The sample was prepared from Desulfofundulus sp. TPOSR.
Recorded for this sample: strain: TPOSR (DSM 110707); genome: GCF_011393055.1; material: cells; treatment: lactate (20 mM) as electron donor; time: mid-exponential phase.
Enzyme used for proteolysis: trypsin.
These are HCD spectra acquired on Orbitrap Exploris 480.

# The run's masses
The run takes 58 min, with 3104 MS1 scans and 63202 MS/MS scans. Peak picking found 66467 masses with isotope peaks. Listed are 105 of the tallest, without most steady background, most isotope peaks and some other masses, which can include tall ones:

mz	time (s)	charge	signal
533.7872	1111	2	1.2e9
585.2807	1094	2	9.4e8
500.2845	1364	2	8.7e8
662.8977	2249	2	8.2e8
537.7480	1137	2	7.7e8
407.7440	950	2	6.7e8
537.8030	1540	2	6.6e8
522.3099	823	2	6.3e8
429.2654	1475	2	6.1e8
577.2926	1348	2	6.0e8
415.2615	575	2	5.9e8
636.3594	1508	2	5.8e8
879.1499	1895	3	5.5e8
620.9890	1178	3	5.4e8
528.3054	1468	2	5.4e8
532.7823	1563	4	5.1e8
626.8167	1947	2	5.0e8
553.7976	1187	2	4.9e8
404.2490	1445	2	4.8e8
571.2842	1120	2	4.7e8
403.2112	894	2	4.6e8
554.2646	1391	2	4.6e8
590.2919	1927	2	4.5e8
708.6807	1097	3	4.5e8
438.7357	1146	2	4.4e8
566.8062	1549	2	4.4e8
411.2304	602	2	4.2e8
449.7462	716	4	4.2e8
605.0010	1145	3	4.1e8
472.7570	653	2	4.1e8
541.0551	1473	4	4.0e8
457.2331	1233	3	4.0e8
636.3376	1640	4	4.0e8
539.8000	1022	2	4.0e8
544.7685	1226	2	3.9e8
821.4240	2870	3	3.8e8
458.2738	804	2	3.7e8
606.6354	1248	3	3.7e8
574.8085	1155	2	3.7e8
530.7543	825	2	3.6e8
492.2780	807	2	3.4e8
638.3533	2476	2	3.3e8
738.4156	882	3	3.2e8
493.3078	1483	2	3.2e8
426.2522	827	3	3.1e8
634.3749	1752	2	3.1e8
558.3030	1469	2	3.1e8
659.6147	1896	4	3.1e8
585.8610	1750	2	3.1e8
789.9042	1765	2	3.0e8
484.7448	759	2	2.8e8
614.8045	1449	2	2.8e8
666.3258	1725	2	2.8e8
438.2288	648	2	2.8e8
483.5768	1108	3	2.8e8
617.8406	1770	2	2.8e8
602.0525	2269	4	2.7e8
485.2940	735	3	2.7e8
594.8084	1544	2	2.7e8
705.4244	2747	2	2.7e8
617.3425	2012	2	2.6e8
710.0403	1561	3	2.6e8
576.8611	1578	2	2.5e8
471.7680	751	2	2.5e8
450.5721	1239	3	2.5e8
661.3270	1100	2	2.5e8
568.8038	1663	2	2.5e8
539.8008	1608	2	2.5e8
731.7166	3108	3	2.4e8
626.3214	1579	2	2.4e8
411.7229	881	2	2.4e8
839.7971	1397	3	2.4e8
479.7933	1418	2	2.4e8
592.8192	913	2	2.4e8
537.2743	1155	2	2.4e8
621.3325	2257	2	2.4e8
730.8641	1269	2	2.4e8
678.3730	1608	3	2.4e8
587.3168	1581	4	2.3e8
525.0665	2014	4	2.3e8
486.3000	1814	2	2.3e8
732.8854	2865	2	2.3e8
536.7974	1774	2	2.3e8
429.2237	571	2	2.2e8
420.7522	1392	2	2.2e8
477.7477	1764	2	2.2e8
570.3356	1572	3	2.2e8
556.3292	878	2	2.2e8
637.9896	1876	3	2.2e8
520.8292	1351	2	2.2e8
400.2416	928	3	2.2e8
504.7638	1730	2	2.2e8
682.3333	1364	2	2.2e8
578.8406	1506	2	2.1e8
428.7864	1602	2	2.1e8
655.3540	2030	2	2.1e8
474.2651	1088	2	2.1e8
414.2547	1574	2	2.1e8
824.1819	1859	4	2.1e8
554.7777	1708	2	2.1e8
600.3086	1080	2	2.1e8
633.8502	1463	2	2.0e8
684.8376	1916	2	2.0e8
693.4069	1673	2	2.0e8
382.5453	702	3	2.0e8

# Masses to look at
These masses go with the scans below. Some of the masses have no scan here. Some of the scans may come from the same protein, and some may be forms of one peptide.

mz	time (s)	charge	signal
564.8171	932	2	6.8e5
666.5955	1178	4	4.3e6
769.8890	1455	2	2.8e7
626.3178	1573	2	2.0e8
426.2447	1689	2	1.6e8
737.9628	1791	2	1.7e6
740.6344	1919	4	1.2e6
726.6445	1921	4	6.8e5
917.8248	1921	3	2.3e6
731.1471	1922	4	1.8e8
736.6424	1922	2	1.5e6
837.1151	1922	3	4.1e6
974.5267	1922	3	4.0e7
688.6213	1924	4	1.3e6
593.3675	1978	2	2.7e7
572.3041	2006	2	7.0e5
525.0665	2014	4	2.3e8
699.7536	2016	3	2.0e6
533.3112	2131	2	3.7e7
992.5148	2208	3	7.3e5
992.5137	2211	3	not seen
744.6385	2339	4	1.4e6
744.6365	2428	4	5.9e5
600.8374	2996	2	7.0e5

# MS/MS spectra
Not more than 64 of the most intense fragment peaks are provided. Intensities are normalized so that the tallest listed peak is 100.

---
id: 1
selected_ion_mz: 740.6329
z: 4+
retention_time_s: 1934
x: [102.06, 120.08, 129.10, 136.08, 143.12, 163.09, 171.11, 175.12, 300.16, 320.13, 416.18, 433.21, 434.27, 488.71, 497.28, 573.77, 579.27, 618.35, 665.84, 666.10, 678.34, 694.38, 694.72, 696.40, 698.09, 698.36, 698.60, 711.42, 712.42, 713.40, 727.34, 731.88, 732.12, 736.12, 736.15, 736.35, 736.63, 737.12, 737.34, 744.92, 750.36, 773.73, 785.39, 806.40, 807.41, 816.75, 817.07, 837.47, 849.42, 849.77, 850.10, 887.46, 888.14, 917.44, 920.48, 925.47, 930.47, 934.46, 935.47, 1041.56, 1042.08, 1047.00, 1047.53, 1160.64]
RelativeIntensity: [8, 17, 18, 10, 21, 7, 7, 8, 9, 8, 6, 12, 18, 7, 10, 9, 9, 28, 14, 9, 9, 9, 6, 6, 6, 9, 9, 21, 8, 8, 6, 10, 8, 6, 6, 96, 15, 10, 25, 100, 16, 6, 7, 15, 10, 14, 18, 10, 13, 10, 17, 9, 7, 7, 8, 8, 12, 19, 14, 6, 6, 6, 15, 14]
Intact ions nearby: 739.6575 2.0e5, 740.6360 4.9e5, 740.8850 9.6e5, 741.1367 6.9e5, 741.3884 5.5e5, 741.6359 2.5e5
Annotation:
102.06  immonium E
120.08  immonium F
136.08  immonium Y
143.12  a2
171.11  b2
175.12  y1
300.16  b3
434.27  y7 2+
618.35  y11 2+
665.84  y24 4+
666.10  y24 4+ 13C
694.38  y19 3+
696.40  y13 2+
711.42  y6
727.34  b13-H2O 2+
736.12  precursor-H2O 4+
736.35  b13 2+
744.92  y14 2+
750.36  b21 3+
816.75  y22 3+
837.47  y16 2+
849.77  y23 3+
850.10  y23 3+ 13C
887.46  y24 3+
930.47  y25 3+
1047.00  b20 2+
Suggested sequence: GIELVEAEPYFGKPGVPGVDRPPTQLR and a calcium ion in place of two protons (+37.947 Da), position not fixed by the fragments
How sure: low, 40%
From: 2-oxoglutarate ferredoxin oxidoreductase subunit alpha (SAMN02745219_02100, A0A1M6HUB1, Desulfofundulus thermosubterraneus), if the peptide is right

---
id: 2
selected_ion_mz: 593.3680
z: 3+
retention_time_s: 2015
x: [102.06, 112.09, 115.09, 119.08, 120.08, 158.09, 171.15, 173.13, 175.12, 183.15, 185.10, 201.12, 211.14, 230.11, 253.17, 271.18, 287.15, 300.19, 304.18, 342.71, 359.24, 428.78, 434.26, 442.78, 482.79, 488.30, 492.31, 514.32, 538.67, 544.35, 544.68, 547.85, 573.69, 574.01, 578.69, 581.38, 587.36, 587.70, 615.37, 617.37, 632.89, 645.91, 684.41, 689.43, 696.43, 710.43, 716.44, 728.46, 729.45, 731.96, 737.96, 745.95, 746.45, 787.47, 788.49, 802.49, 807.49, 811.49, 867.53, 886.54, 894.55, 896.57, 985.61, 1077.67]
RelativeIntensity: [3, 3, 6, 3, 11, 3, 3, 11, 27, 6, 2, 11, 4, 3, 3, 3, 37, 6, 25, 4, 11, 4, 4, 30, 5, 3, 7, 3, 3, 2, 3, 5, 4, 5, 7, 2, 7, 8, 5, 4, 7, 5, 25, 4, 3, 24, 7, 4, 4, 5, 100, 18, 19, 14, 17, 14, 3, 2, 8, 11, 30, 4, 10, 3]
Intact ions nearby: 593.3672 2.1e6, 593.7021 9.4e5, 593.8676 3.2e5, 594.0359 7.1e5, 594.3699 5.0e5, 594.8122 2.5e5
Annotation:
102.06  immonium E
112.09  immonium R-NH3
120.08  immonium F
158.09  y1-NH3
175.12  y1
183.15  internal PI-CO
211.14  internal PI
271.18  y2-NH3
287.15  b2-NH3
304.18  b2
342.71  y6 2+
359.24  y3
434.26  b7-NH3 2+
442.78  b7 2+
482.79  b8-NH3 2+
492.31  y13 3+
514.32  b4
547.85  b9 2+
581.38  internal PITLR
587.70  precursor-NH3 3+
615.37  b5
632.89  y11 2+
645.91  b11 2+
684.41  y6
689.43  y12 2+
710.43  b12 2+
729.45  y13-NH3 2+
737.96  y13 2+
745.95  b13 2+
746.45  b13 2+ 13C
802.49  b14 2+
807.49  y14-NH3 2+
867.53  b7-NH3
894.55  y8
1077.67  b9-NH3
Suggested sequence: FRPITLRPLPVEAIR
How sure: high, 99%
From: 2-oxoglutarate ferredoxin oxidoreductase subunit alpha (SAMN02745219_02100, A0A1M6HUB1, Desulfofundulus thermosubterraneus)

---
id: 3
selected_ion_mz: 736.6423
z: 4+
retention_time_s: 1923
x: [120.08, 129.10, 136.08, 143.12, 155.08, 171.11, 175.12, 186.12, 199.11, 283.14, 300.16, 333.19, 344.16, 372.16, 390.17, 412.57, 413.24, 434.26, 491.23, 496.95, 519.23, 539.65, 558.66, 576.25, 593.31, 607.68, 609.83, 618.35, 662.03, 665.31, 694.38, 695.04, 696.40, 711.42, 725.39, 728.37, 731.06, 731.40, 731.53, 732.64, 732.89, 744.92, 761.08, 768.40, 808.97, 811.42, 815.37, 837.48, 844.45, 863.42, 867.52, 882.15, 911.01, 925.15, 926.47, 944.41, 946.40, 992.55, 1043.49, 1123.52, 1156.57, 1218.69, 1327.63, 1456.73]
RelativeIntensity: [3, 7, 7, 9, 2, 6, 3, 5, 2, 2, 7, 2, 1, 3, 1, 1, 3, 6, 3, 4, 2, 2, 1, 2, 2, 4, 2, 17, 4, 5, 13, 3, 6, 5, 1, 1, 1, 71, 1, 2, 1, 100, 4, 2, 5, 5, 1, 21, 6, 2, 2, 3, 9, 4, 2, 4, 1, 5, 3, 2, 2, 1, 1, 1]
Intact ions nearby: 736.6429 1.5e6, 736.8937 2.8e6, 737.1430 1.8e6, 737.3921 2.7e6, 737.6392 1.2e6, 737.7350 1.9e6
Annotation:
120.08  immonium F
136.08  immonium Y
143.12  a2
155.08  internal PG
171.11  b2
175.12  y1
186.12  internal GK
199.11  internal PT
300.16  b3
333.19  internal FGK
372.16  internal EPY-H2O
390.17  internal EPY
412.57  y11 3+
413.24  b4
434.26  y7 2+
496.95  y14 3+
539.65  y15 3+
558.66  y16 3+
593.31  internal PYFGK
607.68  y17 3+
609.83  y11-NH3 2+
618.35  y11 2+
662.03  y18 3+
694.38  y19 3+
696.40  y13 2+
711.42  y6
728.37  b13 2+
744.92  y14 2+
761.08  y21 3+
808.97  y15 2+
811.42  y22 3+
837.48  y16 2+
844.45  y23 3+
863.42  b8
867.52  y7
882.15  y24 3+
911.01  y17 2+
925.15  y25 3+
992.55  y18 2+
1123.52  b10
1327.63  b12
Suggested sequence: GIELVEAEPYFGKPGVPGVDRPPTQLR with a sodium ion in place of a proton (+21.982 Da) (unlocalised)
How sure: fairly high, 90%
From: 2-oxoglutarate ferredoxin oxidoreductase subunit alpha (SAMN02745219_02100, A0A1M6HUB1, Desulfofundulus thermosubterraneus)

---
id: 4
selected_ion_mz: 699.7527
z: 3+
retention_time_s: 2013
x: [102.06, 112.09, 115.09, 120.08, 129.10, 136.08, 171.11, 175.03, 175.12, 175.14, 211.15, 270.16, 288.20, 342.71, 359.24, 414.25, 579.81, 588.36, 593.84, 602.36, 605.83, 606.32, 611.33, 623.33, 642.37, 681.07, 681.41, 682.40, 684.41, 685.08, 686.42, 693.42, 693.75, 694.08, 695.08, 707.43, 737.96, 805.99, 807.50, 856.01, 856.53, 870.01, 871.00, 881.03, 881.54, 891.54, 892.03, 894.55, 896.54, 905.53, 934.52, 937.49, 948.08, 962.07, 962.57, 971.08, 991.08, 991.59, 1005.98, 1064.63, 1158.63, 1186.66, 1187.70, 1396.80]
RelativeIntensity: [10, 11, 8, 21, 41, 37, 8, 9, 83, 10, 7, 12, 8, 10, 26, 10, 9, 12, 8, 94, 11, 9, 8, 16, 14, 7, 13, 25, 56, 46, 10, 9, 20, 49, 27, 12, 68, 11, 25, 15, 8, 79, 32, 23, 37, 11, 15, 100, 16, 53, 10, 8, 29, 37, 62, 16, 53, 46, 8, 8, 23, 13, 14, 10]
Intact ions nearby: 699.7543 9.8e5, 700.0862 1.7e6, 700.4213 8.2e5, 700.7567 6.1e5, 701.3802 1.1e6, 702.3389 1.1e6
Against scan 2, the neutral mass is about 319.15 Da heavier. Recurring here: scan 2's y1, y3, y6, y6 2+, y8 and y13 2+. Shifted by that mass, divided by the ion's charge: that scan's b2 to 623.33 (b5 here), b5 to 934.52 (b8 here), b7 2+ to 602.36 (b10 2+ here), b9 2+ to 707.43 (b12 2+ here), b12 2+ to 870.01 (b15 2+ here).
Annotation:
102.06  immonium E
112.09  immonium R-NH3
120.08  immonium F
129.10  a2
136.08  immonium Y
175.12  y1
211.15  internal PI
288.20  y2
342.71  y6 2+
359.24  y3
593.84  b10-NH3 2+
602.36  b10 2+
623.33  b5
642.37  b11-NH3 2+
684.41  y6
693.75  precursor-H2O 3+
694.08  precursor-NH3 3+
707.43  b12 2+
737.96  y13 2+
807.50  y14-NH3 2+
870.01  b15 2+
881.03  y15-NH3 2+
881.54  y15-NH3 2+ 13C
894.55  y8
905.53  b16 2+
934.52  b8
962.07  b17 2+
962.57  y16-NH3 2+
971.08  y16 2+
991.08  y17-NH3 2+
Suggested sequence: VGYFRPITLRPLPVEAIR
How sure: fairly high, 90%
From: 2-oxoglutarate ferredoxin oxidoreductase subunit alpha (SAMN02745219_02100, A0A1M6HUB1, Desulfofundulus thermosubterraneus)

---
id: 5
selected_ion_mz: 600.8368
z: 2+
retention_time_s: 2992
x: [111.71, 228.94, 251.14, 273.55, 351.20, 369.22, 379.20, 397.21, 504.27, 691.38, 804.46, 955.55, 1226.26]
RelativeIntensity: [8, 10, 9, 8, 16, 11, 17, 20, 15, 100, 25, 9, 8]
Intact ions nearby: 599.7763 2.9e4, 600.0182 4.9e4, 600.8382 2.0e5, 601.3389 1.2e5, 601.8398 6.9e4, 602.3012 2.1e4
Annotation: no ion series assigned
Suggested sequence: unidentified

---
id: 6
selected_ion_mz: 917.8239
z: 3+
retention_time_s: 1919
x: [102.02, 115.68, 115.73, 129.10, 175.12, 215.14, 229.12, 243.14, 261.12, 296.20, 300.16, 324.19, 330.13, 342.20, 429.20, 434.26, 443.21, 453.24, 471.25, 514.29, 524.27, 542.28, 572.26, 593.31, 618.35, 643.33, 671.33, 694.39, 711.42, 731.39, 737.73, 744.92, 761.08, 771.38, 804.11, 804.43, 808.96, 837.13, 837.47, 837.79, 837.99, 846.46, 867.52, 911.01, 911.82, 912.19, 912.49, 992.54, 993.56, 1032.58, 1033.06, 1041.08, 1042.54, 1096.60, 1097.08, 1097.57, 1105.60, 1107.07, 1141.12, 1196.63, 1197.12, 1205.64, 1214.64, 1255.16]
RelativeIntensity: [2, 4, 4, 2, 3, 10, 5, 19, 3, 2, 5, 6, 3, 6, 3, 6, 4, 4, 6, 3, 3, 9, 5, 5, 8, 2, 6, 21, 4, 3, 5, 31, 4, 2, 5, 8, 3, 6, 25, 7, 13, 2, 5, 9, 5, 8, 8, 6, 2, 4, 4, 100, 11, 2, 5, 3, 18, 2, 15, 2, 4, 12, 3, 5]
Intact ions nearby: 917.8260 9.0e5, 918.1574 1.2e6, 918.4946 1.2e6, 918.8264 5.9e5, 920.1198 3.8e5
Against scan 3, this peptide measures about 192.09 Da lighter. The two peak together, so the shorter may have broken off the longer in the ion source. The peaks in common include scan 3's y7, y7 2+, y11 2+, y14 2+, y15 2+, y16 2+, y17 2+ and y18 2+. Shifted by that mass: that scan's b8 to 671.33 (b6 here).
Annotation:
175.12  y1
215.14  a2
229.12  internal VE
243.14  b2
261.12  internal PY
300.16  internal VEA
324.19  b3-H2O
330.13  internal EAE
342.20  b3
429.20  internal VEAE
434.26  y7 2+
453.24  b4-H2O
471.25  b4
514.29  a5
524.27  b5-H2O
542.28  b5
593.31  internal PYFGK
618.35  y11 2+
643.33  a6
671.33  b6
694.39  y6-NH3
711.42  y6
744.92  y14 2+
808.96  y15 2+
837.47  y16 2+
867.52  y7
911.01  y17 2+
911.82  precursor-H2O 3+
992.54  y18 2+
1032.58  y19-NH3 2+
1041.08  y19 2+
1096.60  y20-H2O 2+
1097.08  y20-NH3 2+
1105.60  y20 2+
1141.12  y21 2+
1196.63  y22-H2O 2+
1197.12  y22-NH3 2+
1205.64  y22 2+
1255.16  y23 2+
Suggested sequence: ELVEAEPYFGKPGVPGVDRPPTQLR
How sure: high, 99%
From: 2-oxoglutarate ferredoxin oxidoreductase subunit alpha (SAMN02745219_02100, A0A1M6HUB1, Desulfofundulus thermosubterraneus)

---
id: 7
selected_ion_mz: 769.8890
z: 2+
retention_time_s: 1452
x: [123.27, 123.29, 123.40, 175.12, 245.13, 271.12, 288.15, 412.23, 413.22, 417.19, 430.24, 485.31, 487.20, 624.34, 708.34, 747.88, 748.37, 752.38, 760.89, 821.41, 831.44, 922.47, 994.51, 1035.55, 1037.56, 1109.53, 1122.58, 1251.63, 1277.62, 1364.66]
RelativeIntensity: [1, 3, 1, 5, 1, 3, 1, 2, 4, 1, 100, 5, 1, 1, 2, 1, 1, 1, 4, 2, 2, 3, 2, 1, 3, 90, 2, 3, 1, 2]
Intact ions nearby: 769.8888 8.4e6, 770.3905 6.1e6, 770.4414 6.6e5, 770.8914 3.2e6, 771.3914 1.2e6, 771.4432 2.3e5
Annotation:
175.12  y1
245.13  y2-NH3
271.12  b2-NH3
288.15  b2
412.23  y4-H2O
413.22  y4-NH3
417.19  b3
430.24  y4
487.20  b4-NH3
708.34  y6
760.89  precursor-H2O 2+
821.41  y7
831.44  b7
922.47  y8
994.51  b8
1035.55  y9
1109.53  b9
1122.58  y10
1251.63  y11
1277.62  b11
1364.66  b12
Suggested sequence: MRESLTIYDPASR
How sure: high, 99%
From: 2-oxoglutarate ferredoxin oxidoreductase subunit alpha (SAMN02745219_02100, A0A1M6HUB1, Desulfofundulus thermosubterraneus)

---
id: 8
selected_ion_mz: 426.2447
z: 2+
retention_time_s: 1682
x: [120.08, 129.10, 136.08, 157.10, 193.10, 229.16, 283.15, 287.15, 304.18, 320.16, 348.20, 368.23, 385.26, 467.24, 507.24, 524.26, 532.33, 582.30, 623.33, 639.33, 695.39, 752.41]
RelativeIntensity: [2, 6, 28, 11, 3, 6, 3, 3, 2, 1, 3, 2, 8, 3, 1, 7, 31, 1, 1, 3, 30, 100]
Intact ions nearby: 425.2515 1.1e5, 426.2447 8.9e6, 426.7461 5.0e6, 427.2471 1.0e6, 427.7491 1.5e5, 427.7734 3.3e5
Annotation:
120.08  immonium F
129.10  a2
136.08  immonium Y
157.10  b2
229.16  y2
304.18  internal FR
320.16  b3
348.20  y5 2+
368.23  y3-NH3
385.26  y3
467.24  internal YFR
524.26  internal GYFR
532.33  y4
623.33  b5
695.39  y5
752.41  y6
Suggested sequence: VGYFRPI
How sure: high, 99%
From: 2-oxoglutarate ferredoxin oxidoreductase subunit alpha (SAMN02745219_02100, A0A1M6HUB1, Desulfofundulus thermosubterraneus)

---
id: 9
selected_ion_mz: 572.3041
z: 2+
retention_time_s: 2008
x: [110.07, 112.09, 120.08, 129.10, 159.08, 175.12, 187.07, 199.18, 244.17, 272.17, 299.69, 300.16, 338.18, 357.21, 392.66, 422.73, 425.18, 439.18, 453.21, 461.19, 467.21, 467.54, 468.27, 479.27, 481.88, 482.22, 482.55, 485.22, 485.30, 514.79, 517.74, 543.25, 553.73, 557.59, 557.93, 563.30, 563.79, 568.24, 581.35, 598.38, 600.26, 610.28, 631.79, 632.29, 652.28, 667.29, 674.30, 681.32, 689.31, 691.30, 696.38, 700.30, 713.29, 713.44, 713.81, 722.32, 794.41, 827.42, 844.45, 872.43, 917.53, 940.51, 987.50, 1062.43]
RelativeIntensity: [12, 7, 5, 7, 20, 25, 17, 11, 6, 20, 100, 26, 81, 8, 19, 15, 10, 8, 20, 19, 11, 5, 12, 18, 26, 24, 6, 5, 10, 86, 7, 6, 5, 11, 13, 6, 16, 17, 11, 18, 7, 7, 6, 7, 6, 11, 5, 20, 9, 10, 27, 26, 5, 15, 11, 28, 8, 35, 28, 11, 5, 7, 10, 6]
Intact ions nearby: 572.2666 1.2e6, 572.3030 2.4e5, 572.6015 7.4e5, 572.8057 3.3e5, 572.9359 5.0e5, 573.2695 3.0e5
Annotation:
112.09  immonium R-NH3
159.08  a2
175.12  y1
187.07  b2
272.17  y2
299.69  y5 2+
300.16  b3
357.21  y6 2+
422.73  y7 2+
468.27  y4-NH3
479.27  y8 2+
485.30  y4
514.79  y9 2+
563.30  precursor-H2O 2+
563.79  precursor-NH3 2+
581.35  y5-NH3
598.38  y5
696.38  y6-NH3
827.42  y7-NH3
844.45  y7
872.43  b8
940.51  y8-NH3
Suggested sequence: DAIMDLGRPR
How sure: high, 99%
From: Bifunctional protein PyrR (pyrR, A0A1M6BTN6, Desulfofundulus thermosubterraneus)

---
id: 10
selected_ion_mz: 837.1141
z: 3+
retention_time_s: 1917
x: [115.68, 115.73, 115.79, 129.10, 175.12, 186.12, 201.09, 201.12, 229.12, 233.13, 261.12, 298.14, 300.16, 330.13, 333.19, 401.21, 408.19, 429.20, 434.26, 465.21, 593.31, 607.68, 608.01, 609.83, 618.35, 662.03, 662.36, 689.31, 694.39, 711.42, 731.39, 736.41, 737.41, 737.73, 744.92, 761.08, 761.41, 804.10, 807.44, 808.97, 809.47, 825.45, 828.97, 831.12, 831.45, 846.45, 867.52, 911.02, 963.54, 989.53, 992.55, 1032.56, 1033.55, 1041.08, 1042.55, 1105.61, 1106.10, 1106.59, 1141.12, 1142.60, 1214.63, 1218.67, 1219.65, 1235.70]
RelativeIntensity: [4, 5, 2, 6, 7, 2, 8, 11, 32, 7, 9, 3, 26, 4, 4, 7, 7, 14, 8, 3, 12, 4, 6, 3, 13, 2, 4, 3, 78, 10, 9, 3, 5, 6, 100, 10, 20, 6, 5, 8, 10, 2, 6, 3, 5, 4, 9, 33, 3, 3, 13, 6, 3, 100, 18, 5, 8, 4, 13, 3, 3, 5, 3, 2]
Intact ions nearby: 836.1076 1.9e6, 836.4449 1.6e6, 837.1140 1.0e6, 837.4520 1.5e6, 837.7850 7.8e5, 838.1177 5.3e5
Against scan 6, this peptide measures about 242.13 Da lighter. The two peak together, so the shorter may have broken off the longer in the ion source. The peaks in common include scan 6's y7 2+, y11 2+, y14 2+, y15 2+, y17 2+, y18 2+, y19 2+ and y21 2+. Moved by the same mass: that scan's b4 to 229.12 (b2 here), b5 to 300.16 (b3 here), b6 to 429.20 (b4 here).
Annotation:
175.12  y1
186.12  internal GK
201.09  internal EA
201.12  a2
229.12  b2
233.13  internal PY-CO
261.12  internal PY
298.14  internal AEP
300.16  b3
330.13  internal EAE
333.19  internal FGK
401.21  a4
408.19  internal PYF
429.20  b4
434.26  y7 2+
593.31  internal PYFGK
609.83  y11-NH3 2+
618.35  y11 2+
689.31  b6
694.39  y6-NH3
711.42  y6
736.41  y14-NH3 2+
744.92  y14 2+
761.08  y21 3+
761.41  y21 3+ 13C
804.10  y22 3+
808.97  y15 2+
809.47  y15 2+ 13C
828.97  y16-NH3 2+
831.12  precursor-H2O 3+
831.45  precursor-NH3 3+
867.52  y7
911.02  y17 2+
992.55  y18 2+
1032.56  y19-NH3 2+
1041.08  y19 2+
1141.12  y21 2+
1218.67  y11-NH3
1235.70  y11
Suggested sequence: VEAEPYFGKPGVPGVDRPPTQLR
How sure: high, 99%
From: 2-oxoglutarate ferredoxin oxidoreductase subunit alpha (SAMN02745219_02100, A0A1M6HUB1, Desulfofundulus thermosubterraneus)

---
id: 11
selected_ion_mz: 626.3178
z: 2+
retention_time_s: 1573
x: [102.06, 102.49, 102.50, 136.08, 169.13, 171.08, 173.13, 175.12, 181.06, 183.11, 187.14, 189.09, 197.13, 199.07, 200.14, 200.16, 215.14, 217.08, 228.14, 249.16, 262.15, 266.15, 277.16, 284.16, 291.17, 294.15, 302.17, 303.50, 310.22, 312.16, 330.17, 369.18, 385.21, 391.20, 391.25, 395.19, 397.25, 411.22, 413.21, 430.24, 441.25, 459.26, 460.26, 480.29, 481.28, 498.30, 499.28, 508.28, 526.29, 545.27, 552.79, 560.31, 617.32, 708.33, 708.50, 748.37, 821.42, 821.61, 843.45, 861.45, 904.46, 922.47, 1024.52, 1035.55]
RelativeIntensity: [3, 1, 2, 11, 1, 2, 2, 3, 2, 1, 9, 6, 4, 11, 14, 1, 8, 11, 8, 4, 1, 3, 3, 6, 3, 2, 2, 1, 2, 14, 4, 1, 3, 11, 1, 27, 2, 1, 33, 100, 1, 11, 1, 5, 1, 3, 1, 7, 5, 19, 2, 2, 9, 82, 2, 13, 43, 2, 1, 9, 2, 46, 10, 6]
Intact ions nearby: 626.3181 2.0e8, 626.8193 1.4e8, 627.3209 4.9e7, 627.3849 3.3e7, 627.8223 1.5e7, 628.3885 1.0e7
Relative to scan 7, the neutral mass is about 287.14 Da lighter. Shared peaks include scan 7's y1, y4, y6, y7, y8 and y9.
Annotation:
102.06  a1
136.08  immonium Y
175.12  y1
187.14  internal LT-CO
189.09  a2
197.13  internal LT-H2O
199.07  b2-H2O
215.14  internal LT
217.08  b2
249.16  internal IY-CO
262.15  y2
277.16  internal IY
302.17  a3
312.16  b3-H2O
330.17  b3
411.22  y7 2+
413.21  b4-H2O
430.24  y4
526.29  b5-H2O
545.27  y5
552.79  y10-H2O 2+
708.33  y6
821.42  y7
904.46  y8-H2O
922.47  y8
1035.55  y9
Suggested sequence: ESLTIYDPASR
How sure: high, 99%
From: 2-oxoglutarate ferredoxin oxidoreductase subunit alpha (SAMN02745219_02100, A0A1M6HUB1, Desulfofundulus thermosubterraneus)
Probable second peptide in the scan: NLYIMGTPASGK (2+, m/z 626.32): b2 228.14, y3 291.17, b3 391.20, y5 459.26, y6 560.31, y7 617.32, y8 748.37, y9 861.45, y10 1024.52

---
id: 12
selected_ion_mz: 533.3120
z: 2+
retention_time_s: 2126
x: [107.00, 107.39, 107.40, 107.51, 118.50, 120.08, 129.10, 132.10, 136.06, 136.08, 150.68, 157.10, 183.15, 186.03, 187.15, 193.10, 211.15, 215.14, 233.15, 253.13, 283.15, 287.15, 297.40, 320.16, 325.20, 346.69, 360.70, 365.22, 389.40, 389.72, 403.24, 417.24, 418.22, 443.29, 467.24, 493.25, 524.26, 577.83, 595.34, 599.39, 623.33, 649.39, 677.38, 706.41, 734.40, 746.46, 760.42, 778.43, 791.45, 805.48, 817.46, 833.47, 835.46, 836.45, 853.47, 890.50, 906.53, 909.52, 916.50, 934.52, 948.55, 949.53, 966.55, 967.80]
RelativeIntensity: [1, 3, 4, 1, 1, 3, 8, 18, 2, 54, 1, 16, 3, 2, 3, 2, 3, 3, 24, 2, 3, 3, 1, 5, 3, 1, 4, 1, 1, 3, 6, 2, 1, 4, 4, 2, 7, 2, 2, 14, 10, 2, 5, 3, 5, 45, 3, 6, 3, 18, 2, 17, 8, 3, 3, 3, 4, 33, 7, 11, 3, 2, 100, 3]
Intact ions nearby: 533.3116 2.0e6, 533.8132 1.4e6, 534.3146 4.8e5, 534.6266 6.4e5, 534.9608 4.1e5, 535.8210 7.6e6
Relative to scan 8, this peptide measures about 214.13 Da heavier. Shared peaks include that scan's b2, b3 and b5. Moved by the same mass: scan 8's y2 to 443.29 (y4 here), y3 to 599.39 (y5 here), y4 to 746.46 (y6 here), y5 to 909.52 (y7 here), y6 to 966.55 (y8 here).
Annotation:
120.08  immonium F
129.10  a2
132.10  y1
136.08  immonium Y
157.10  b2
183.15  internal PI-CO
211.15  internal PI
215.14  y2-H2O
233.15  y2
320.16  b3
360.70  b6 2+
365.22  y6-NH3 2+
417.24  b7 2+
443.29  y4
467.24  internal YFR
524.26  internal GYFR
595.34  a5
599.39  y5
623.33  b5
746.46  y6
805.48  a7
833.47  b7
906.53  a8
909.52  y7
934.52  b8
949.53  y8-NH3
966.55  y8
Suggested sequence: VGYFRPITL
How sure: high, 99%
From: 2-oxoglutarate ferredoxin oxidoreductase subunit alpha (SAMN02745219_02100, A0A1M6HUB1, Desulfofundulus thermosubterraneus)

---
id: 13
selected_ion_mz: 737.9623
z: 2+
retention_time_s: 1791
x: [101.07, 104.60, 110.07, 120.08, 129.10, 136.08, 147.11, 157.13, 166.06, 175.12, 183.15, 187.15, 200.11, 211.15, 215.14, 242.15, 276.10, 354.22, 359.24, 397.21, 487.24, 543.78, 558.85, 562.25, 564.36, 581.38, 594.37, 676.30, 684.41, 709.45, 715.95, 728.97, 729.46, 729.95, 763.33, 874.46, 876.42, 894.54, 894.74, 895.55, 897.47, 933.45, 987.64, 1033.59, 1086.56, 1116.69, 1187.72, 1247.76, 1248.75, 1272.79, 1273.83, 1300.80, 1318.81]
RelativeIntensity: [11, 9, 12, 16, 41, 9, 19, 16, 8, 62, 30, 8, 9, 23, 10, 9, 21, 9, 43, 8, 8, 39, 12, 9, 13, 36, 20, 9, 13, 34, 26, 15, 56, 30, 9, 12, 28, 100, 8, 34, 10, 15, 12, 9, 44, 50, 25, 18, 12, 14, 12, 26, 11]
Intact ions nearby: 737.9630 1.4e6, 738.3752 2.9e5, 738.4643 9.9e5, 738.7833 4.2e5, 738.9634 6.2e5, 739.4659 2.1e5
Relative to scan 2, this peptide measures about 303.17 Da lighter. Recurring here: that scan's y1, y3, y6 and y8. Moved by the same mass, divided by the ion's charge: that scan's b4 to 211.15 (b2 here), b12 2+ to 558.85 (b10 2+ here), b13 2+ to 594.37 (b11 2+ here).
Annotation:
175.12  y1
183.15  a2
187.15  internal IT-CO
211.15  b2
215.14  internal IT
359.24  y3
397.21  internal PVEA
558.85  b10 2+
564.36  b5-NH3
581.38  b5
594.37  b11 2+
684.41  y6
728.97  precursor-H2O 2+
894.54  y8
987.64  b9
1116.69  b10
1187.72  b11
1247.76  y11-NH3
1300.80  b12
Suggested sequence: PITLRPLPVEAIR
How sure: high, 99%
From: 2-oxoglutarate ferredoxin oxidoreductase subunit alpha (SAMN02745219_02100, A0A1M6HUB1, Desulfofundulus thermosubterraneus)

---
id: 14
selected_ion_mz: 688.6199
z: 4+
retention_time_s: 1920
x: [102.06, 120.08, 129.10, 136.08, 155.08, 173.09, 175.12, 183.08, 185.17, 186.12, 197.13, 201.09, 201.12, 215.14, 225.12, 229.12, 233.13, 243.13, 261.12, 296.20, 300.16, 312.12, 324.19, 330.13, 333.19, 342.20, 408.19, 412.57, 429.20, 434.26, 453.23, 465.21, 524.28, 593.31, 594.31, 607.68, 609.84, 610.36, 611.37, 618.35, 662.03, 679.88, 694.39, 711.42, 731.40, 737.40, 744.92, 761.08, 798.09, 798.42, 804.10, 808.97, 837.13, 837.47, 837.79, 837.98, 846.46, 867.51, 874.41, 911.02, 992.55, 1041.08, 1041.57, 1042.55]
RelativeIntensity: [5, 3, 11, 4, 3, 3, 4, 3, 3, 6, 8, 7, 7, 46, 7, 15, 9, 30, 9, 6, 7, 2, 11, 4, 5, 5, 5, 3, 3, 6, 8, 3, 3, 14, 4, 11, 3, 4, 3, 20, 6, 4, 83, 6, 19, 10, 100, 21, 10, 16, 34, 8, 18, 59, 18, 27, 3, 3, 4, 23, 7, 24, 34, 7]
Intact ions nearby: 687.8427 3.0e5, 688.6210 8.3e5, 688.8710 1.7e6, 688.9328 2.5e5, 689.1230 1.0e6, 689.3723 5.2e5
The same neutral mass as scan 6, in a different charge state and at about the same time. The peaks in common include scan 6's y7, y7 2+, y11 2+, y14 2+, y15 2+, y17 2+, y18 2+ and y19 2+.
Annotation:
102.06  a1
120.08  immonium F
136.08  immonium Y
155.08  internal PG
173.09  internal EA-CO
175.12  y1
183.08  internal EA-H2O
186.12  internal GK
197.13  internal VP
201.09  internal EA
201.12  internal VE-CO
215.14  a2
225.12  b2-H2O
229.12  internal VE
233.13  internal PY-CO
243.13  b2
261.12  internal PY
300.16  internal VEA
312.12  internal EAE-H2O
324.19  b3-H2O
330.13  internal EAE
333.19  internal FGK
342.20  b3
408.19  internal PYF
412.57  y11 3+
429.20  internal VEAE
434.26  y7 2+
453.23  b4-H2O
465.21  internal PYFG
524.28  b5-H2O
593.31  internal PYFGK
607.68  y17 3+
609.84  y11-NH3 2+
618.35  y11 2+
662.03  y18 3+
694.39  y19 3+
711.42  y6
737.40  y20 3+
744.92  y14 2+
761.08  y21 3+
798.42  b15-H2O 2+
804.10  y22 3+
808.97  y15 2+
867.51  y7
911.02  y17 2+
992.55  y18 2+
1041.08  y19 2+
1041.57  y19 2+ 13C
Suggested sequence: ELVEAEPYFGKPGVPGVDRPPTQLR
How sure: high, 99%
From: 2-oxoglutarate ferredoxin oxidoreductase subunit alpha (SAMN02745219_02100, A0A1M6HUB1, Desulfofundulus thermosubterraneus)

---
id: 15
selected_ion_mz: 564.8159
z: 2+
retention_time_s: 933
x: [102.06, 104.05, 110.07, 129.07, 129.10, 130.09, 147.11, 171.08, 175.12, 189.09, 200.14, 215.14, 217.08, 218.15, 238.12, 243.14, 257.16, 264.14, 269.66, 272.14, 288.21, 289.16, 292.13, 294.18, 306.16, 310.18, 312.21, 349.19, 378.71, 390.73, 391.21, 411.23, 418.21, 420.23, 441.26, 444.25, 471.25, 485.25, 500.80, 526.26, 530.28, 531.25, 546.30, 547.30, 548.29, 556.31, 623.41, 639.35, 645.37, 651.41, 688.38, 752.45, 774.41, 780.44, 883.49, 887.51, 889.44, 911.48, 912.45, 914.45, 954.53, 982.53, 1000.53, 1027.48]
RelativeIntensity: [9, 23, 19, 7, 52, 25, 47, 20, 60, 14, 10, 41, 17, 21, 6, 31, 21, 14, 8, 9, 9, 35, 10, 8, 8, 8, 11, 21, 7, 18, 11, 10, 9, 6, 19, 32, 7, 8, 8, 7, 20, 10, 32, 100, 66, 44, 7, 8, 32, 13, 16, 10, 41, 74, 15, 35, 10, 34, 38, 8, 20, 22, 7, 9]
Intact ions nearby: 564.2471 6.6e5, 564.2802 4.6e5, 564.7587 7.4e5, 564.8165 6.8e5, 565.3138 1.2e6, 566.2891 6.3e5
Annotation:
102.06  immonium E
104.05  immonium M
129.10  y1-H2O
130.09  y1-NH3
147.11  y1
200.14  y2-H2O
218.15  y2
269.66  b5 2+
349.19  y3
390.73  b7 2+
441.26  b4
556.31  precursor-NH3 2+
623.41  a6
651.41  b6
688.38  y6
752.45  a7
780.44  b7
883.49  a8
911.48  b8
954.53  a9
982.53  b9
Suggested sequence: GRVQPLEMAK
How sure: high, 99%
From: FHA domain-containing protein (SAMN02745219_00464, A0A1M6BPK1, Desulfofundulus thermosubterraneus)

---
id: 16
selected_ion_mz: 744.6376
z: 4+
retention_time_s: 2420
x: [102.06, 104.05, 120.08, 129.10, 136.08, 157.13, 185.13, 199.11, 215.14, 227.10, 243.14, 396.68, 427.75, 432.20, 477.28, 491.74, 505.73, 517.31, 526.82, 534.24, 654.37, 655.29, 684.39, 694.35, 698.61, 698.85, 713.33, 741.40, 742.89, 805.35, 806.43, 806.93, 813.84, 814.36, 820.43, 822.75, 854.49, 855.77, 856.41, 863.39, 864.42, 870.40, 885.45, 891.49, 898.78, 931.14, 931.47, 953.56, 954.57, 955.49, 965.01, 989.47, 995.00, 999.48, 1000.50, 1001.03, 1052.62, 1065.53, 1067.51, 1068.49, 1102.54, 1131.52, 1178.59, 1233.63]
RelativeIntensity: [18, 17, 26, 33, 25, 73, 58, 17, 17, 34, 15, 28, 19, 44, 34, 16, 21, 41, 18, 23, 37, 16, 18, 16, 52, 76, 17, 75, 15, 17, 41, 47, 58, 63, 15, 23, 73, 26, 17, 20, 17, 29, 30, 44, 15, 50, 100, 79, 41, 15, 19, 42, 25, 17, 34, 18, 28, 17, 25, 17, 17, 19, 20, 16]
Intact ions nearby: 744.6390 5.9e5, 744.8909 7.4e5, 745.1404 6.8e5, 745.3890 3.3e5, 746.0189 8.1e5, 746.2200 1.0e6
Annotation: no ion series assigned
Suggested sequence: unknown

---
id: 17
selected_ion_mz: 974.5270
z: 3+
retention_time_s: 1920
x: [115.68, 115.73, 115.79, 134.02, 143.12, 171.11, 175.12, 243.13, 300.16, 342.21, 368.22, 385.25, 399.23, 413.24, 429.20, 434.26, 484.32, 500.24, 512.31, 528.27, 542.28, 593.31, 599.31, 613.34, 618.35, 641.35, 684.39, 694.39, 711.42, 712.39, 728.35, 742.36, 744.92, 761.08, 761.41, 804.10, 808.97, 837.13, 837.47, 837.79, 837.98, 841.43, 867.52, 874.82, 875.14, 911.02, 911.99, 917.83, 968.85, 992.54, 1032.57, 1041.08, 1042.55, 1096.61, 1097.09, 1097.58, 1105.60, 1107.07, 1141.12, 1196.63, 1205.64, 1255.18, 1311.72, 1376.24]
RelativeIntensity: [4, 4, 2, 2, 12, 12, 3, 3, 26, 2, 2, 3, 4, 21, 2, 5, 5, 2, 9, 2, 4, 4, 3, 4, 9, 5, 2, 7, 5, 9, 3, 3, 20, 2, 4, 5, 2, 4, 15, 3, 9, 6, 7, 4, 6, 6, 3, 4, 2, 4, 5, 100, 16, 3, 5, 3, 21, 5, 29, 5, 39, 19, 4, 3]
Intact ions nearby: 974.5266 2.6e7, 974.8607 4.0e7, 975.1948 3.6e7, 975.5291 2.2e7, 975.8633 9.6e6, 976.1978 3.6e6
Compared with scan 3, the neutral mass is about 21.98 Da lighter. Recurring here: that scan's y7, y7 2+, y11 2+, y14 2+, y15 2+, y16 2+, y17 2+ and y18 2+. Shifted by that mass, divided by the ion's charge: scan 3's b8 to 841.43, y25 3+ to 917.83.
Annotation:
143.12  a2
171.11  b2
175.12  y1
243.13  internal IE
300.16  b3
342.21  internal ELV
385.25  a4
413.24  b4
429.20  internal VEAE
434.26  y7 2+
484.32  a5
512.31  b5
593.31  internal PYFGK
618.35  y11 2+
641.35  b6
684.39  a7
694.39  b7-H2O
711.42  y6
712.39  b7
744.92  y14 2+
808.97  y15 2+
837.47  y16 2+
841.43  b8
867.52  y7
911.02  y17 2+
911.99  b18-H2O 2+
917.83  y25 3+
968.85  precursor-NH3 3+
992.54  y18 2+
1032.57  y19-NH3 2+
1041.08  y19 2+
1096.61  y20-H2O 2+
1097.09  b21-H2O 2+
1097.58  b21-NH3 2+
1105.60  y20 2+
1141.12  y21 2+
1196.63  y22-H2O 2+
1205.64  y22 2+
1255.18  y23 2+
1311.72  y24 2+
1376.24  y25 2+
Suggested sequence: GIELVEAEPYFGKPGVPGVDRPPTQLR
How sure: high, 99%
From: 2-oxoglutarate ferredoxin oxidoreductase subunit alpha (SAMN02745219_02100, A0A1M6HUB1, Desulfofundulus thermosubterraneus)

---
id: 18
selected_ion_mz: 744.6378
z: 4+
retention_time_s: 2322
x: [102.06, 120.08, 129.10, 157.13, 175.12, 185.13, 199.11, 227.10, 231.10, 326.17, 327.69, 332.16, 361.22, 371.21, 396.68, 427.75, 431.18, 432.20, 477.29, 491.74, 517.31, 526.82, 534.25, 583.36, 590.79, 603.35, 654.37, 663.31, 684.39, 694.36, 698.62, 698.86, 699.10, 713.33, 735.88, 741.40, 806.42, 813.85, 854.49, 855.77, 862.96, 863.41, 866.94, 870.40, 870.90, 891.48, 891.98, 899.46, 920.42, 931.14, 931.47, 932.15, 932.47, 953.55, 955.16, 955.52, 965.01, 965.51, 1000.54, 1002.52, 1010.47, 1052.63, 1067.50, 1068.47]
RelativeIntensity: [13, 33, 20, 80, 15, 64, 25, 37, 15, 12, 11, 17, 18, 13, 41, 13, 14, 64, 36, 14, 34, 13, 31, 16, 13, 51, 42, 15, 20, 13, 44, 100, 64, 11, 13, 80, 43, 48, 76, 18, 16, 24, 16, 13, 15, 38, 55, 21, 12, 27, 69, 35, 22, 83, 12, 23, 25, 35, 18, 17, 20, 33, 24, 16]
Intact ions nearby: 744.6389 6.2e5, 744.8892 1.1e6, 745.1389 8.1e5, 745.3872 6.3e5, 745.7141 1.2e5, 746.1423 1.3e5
Annotation: no ion series assigned
Suggested sequence: unassigned

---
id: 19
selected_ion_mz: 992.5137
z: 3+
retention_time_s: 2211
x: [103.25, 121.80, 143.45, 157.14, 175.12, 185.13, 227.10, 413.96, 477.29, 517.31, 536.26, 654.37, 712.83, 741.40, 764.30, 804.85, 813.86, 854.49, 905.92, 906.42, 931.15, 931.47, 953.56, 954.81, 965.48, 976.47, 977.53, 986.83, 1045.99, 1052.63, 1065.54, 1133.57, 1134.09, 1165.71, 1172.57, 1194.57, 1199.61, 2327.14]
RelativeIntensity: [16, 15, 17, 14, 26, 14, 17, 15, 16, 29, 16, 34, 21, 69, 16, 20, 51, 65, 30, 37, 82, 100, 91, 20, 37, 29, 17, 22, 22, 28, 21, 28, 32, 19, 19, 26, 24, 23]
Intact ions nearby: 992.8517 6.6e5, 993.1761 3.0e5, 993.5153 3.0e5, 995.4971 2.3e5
Annotation: no ion series assigned
Suggested sequence: none found

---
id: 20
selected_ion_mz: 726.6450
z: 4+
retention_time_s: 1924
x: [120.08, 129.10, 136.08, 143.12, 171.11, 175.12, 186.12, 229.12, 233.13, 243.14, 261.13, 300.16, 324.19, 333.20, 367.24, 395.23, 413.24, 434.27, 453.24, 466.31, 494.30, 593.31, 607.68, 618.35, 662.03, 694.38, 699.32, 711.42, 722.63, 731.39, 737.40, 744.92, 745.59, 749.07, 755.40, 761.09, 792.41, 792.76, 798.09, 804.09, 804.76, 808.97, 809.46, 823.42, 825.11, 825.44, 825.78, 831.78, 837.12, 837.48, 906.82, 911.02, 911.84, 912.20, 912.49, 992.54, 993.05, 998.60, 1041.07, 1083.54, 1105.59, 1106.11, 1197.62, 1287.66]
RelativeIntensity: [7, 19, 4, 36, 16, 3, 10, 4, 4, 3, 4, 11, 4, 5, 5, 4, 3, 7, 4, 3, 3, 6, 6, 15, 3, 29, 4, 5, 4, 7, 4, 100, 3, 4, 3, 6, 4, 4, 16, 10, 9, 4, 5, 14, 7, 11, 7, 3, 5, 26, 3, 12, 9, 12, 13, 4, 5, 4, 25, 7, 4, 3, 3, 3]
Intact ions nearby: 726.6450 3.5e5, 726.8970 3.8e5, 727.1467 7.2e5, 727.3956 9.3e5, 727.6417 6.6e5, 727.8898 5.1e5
Compared with scan 17, the neutral mass is about 18.01 Da lighter. Shared peaks include that scan's y11 2+, y14 2+, y15 2+, y16 2+, y17 2+, y18 2+, y19 2+ and y20 2+. Moved by the same mass: that scan's b7 to 694.38, b8 to 823.42.
Annotation:
120.08  immonium F
136.08  immonium Y
143.12  a2
171.11  b2
175.12  y1
186.12  internal GK
233.13  internal PY-CO
243.14  internal IE
261.13  internal PY
300.16  b3
324.19  internal LVE[-18.0106]
333.20  internal FGK
395.23  b4-H2O
413.24  b4
434.27  y7 2+
453.24  internal ELVE[-18.0106]
494.30  b5-H2O
593.31  internal PYFGK
607.68  y17 3+
618.35  y11 2+
662.03  y18 3+
694.38  b7
711.42  y6
737.40  y20 3+
744.92  y14 2+
761.09  y21 3+
798.09  y22 3+
808.97  y15 2+
823.42  b8
837.48  y16 2+
911.02  y17 2+
992.54  y18 2+
1041.07  y19 2+
1083.54  b10
1105.59  y20 2+
Suggested sequence: GIELVE[-18.0106]AEPYFGKPGVPGVDRPPTQLR
How sure: medium, 75%
Other possibilities: GIELVEAE[-18.0106]PYFGKPGVPGVDRPPTQLR (very low, 10%)
Positional isomers that this scan does not fully resolve.
From: 2-oxoglutarate ferredoxin oxidoreductase subunit alpha (SAMN02745219_02100, A0A1M6HUB1, Desulfofundulus thermosubterraneus)

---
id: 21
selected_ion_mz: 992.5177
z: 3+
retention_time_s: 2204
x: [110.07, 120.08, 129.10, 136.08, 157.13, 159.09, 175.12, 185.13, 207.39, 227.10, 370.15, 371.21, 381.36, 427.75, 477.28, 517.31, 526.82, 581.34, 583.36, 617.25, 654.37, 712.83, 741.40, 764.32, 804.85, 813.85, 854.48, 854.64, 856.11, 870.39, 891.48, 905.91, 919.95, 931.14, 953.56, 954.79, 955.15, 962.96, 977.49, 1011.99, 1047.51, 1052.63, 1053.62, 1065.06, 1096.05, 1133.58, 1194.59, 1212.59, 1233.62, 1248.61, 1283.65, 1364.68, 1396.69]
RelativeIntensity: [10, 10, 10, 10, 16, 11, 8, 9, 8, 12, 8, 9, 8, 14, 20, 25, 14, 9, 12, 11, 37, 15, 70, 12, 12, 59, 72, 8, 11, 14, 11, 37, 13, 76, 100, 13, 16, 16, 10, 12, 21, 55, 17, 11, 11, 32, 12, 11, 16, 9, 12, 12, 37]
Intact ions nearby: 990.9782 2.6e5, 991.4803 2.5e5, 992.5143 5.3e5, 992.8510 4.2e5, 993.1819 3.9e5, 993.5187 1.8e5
Annotation: no ion series assigned
Suggested sequence: no reliable match

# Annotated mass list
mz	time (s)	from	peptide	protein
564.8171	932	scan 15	GRVQPLEMAK	FHA domain-containing protein (A0A1M6BPK1)
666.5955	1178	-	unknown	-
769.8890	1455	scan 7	MRESLTIYDPASR	2-oxoglutarate ferredoxin oxidoreductase subunit alpha (A0A1M6HUB1)
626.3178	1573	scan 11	ESLTIYDPASR	2-oxoglutarate ferredoxin oxidoreductase subunit alpha (A0A1M6HUB1)
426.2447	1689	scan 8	VGYFRPI	2-oxoglutarate ferredoxin oxidoreductase subunit alpha (A0A1M6HUB1)
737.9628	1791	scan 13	PITLRPLPVEAIR	2-oxoglutarate ferredoxin oxidoreductase subunit alpha (A0A1M6HUB1)
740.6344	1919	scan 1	GIELVEAEPYFGKPGVPGVDRPPTQLR with a calcium ion in place of two protons (+37.947 Da); the site is not settled (only a guess)	2-oxoglutarate ferredoxin oxidoreductase subunit alpha (A0A1M6HUB1), if the peptide is right
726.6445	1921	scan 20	GIELVE[-18.0106]AEPYFGKPGVPGVDRPPTQLR (site uncertain)	2-oxoglutarate ferredoxin oxidoreductase subunit alpha (A0A1M6HUB1)
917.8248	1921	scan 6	ELVEAEPYFGKPGVPGVDRPPTQLR	2-oxoglutarate ferredoxin oxidoreductase subunit alpha (A0A1M6HUB1)
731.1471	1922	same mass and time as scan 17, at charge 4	GIELVEAEPYFGKPGVPGVDRPPTQLR	2-oxoglutarate ferredoxin oxidoreductase subunit alpha (A0A1M6HUB1)
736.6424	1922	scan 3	GIELVEAEPYFGKPGVPGVDRPPTQLR, carrying a sodium ion in place of a proton (+21.982 Da) at an undetermined site	2-oxoglutarate ferredoxin oxidoreductase subunit alpha (A0A1M6HUB1)
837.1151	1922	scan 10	VEAEPYFGKPGVPGVDRPPTQLR	2-oxoglutarate ferredoxin oxidoreductase subunit alpha (A0A1M6HUB1)
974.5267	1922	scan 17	GIELVEAEPYFGKPGVPGVDRPPTQLR	2-oxoglutarate ferredoxin oxidoreductase subunit alpha (A0A1M6HUB1)
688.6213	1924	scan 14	ELVEAEPYFGKPGVPGVDRPPTQLR	2-oxoglutarate ferredoxin oxidoreductase subunit alpha (A0A1M6HUB1)
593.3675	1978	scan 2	FRPITLRPLPVEAIR	2-oxoglutarate ferredoxin oxidoreductase subunit alpha (A0A1M6HUB1)
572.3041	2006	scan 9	DAIMDLGRPR	pyrR
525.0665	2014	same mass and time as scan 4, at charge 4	VGYFRPITLRPLPVEAIR	2-oxoglutarate ferredoxin oxidoreductase subunit alpha (A0A1M6HUB1)
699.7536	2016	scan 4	VGYFRPITLRPLPVEAIR	2-oxoglutarate ferredoxin oxidoreductase subunit alpha (A0A1M6HUB1)
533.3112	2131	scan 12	VGYFRPITL	2-oxoglutarate ferredoxin oxidoreductase subunit alpha (A0A1M6HUB1)
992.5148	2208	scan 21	unknown	-
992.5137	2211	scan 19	unknown	-
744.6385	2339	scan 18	unknown	-
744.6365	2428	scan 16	unknown	-
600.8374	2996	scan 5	unknown	-

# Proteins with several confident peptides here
- Scans 2, 3, 4, 6, 7, 8, 10, 11, 12, 13, 14, 17 and 20: 10 peptides of 2-oxoglutarate ferredoxin oxidoreductase subunit alpha (SAMN02745219_02100, A0A1M6HUB1, Desulfofundulus thermosubterraneus). These scans cover residues 182-221 and 287-304 of its 362 residues. Scan 1 may belong here too.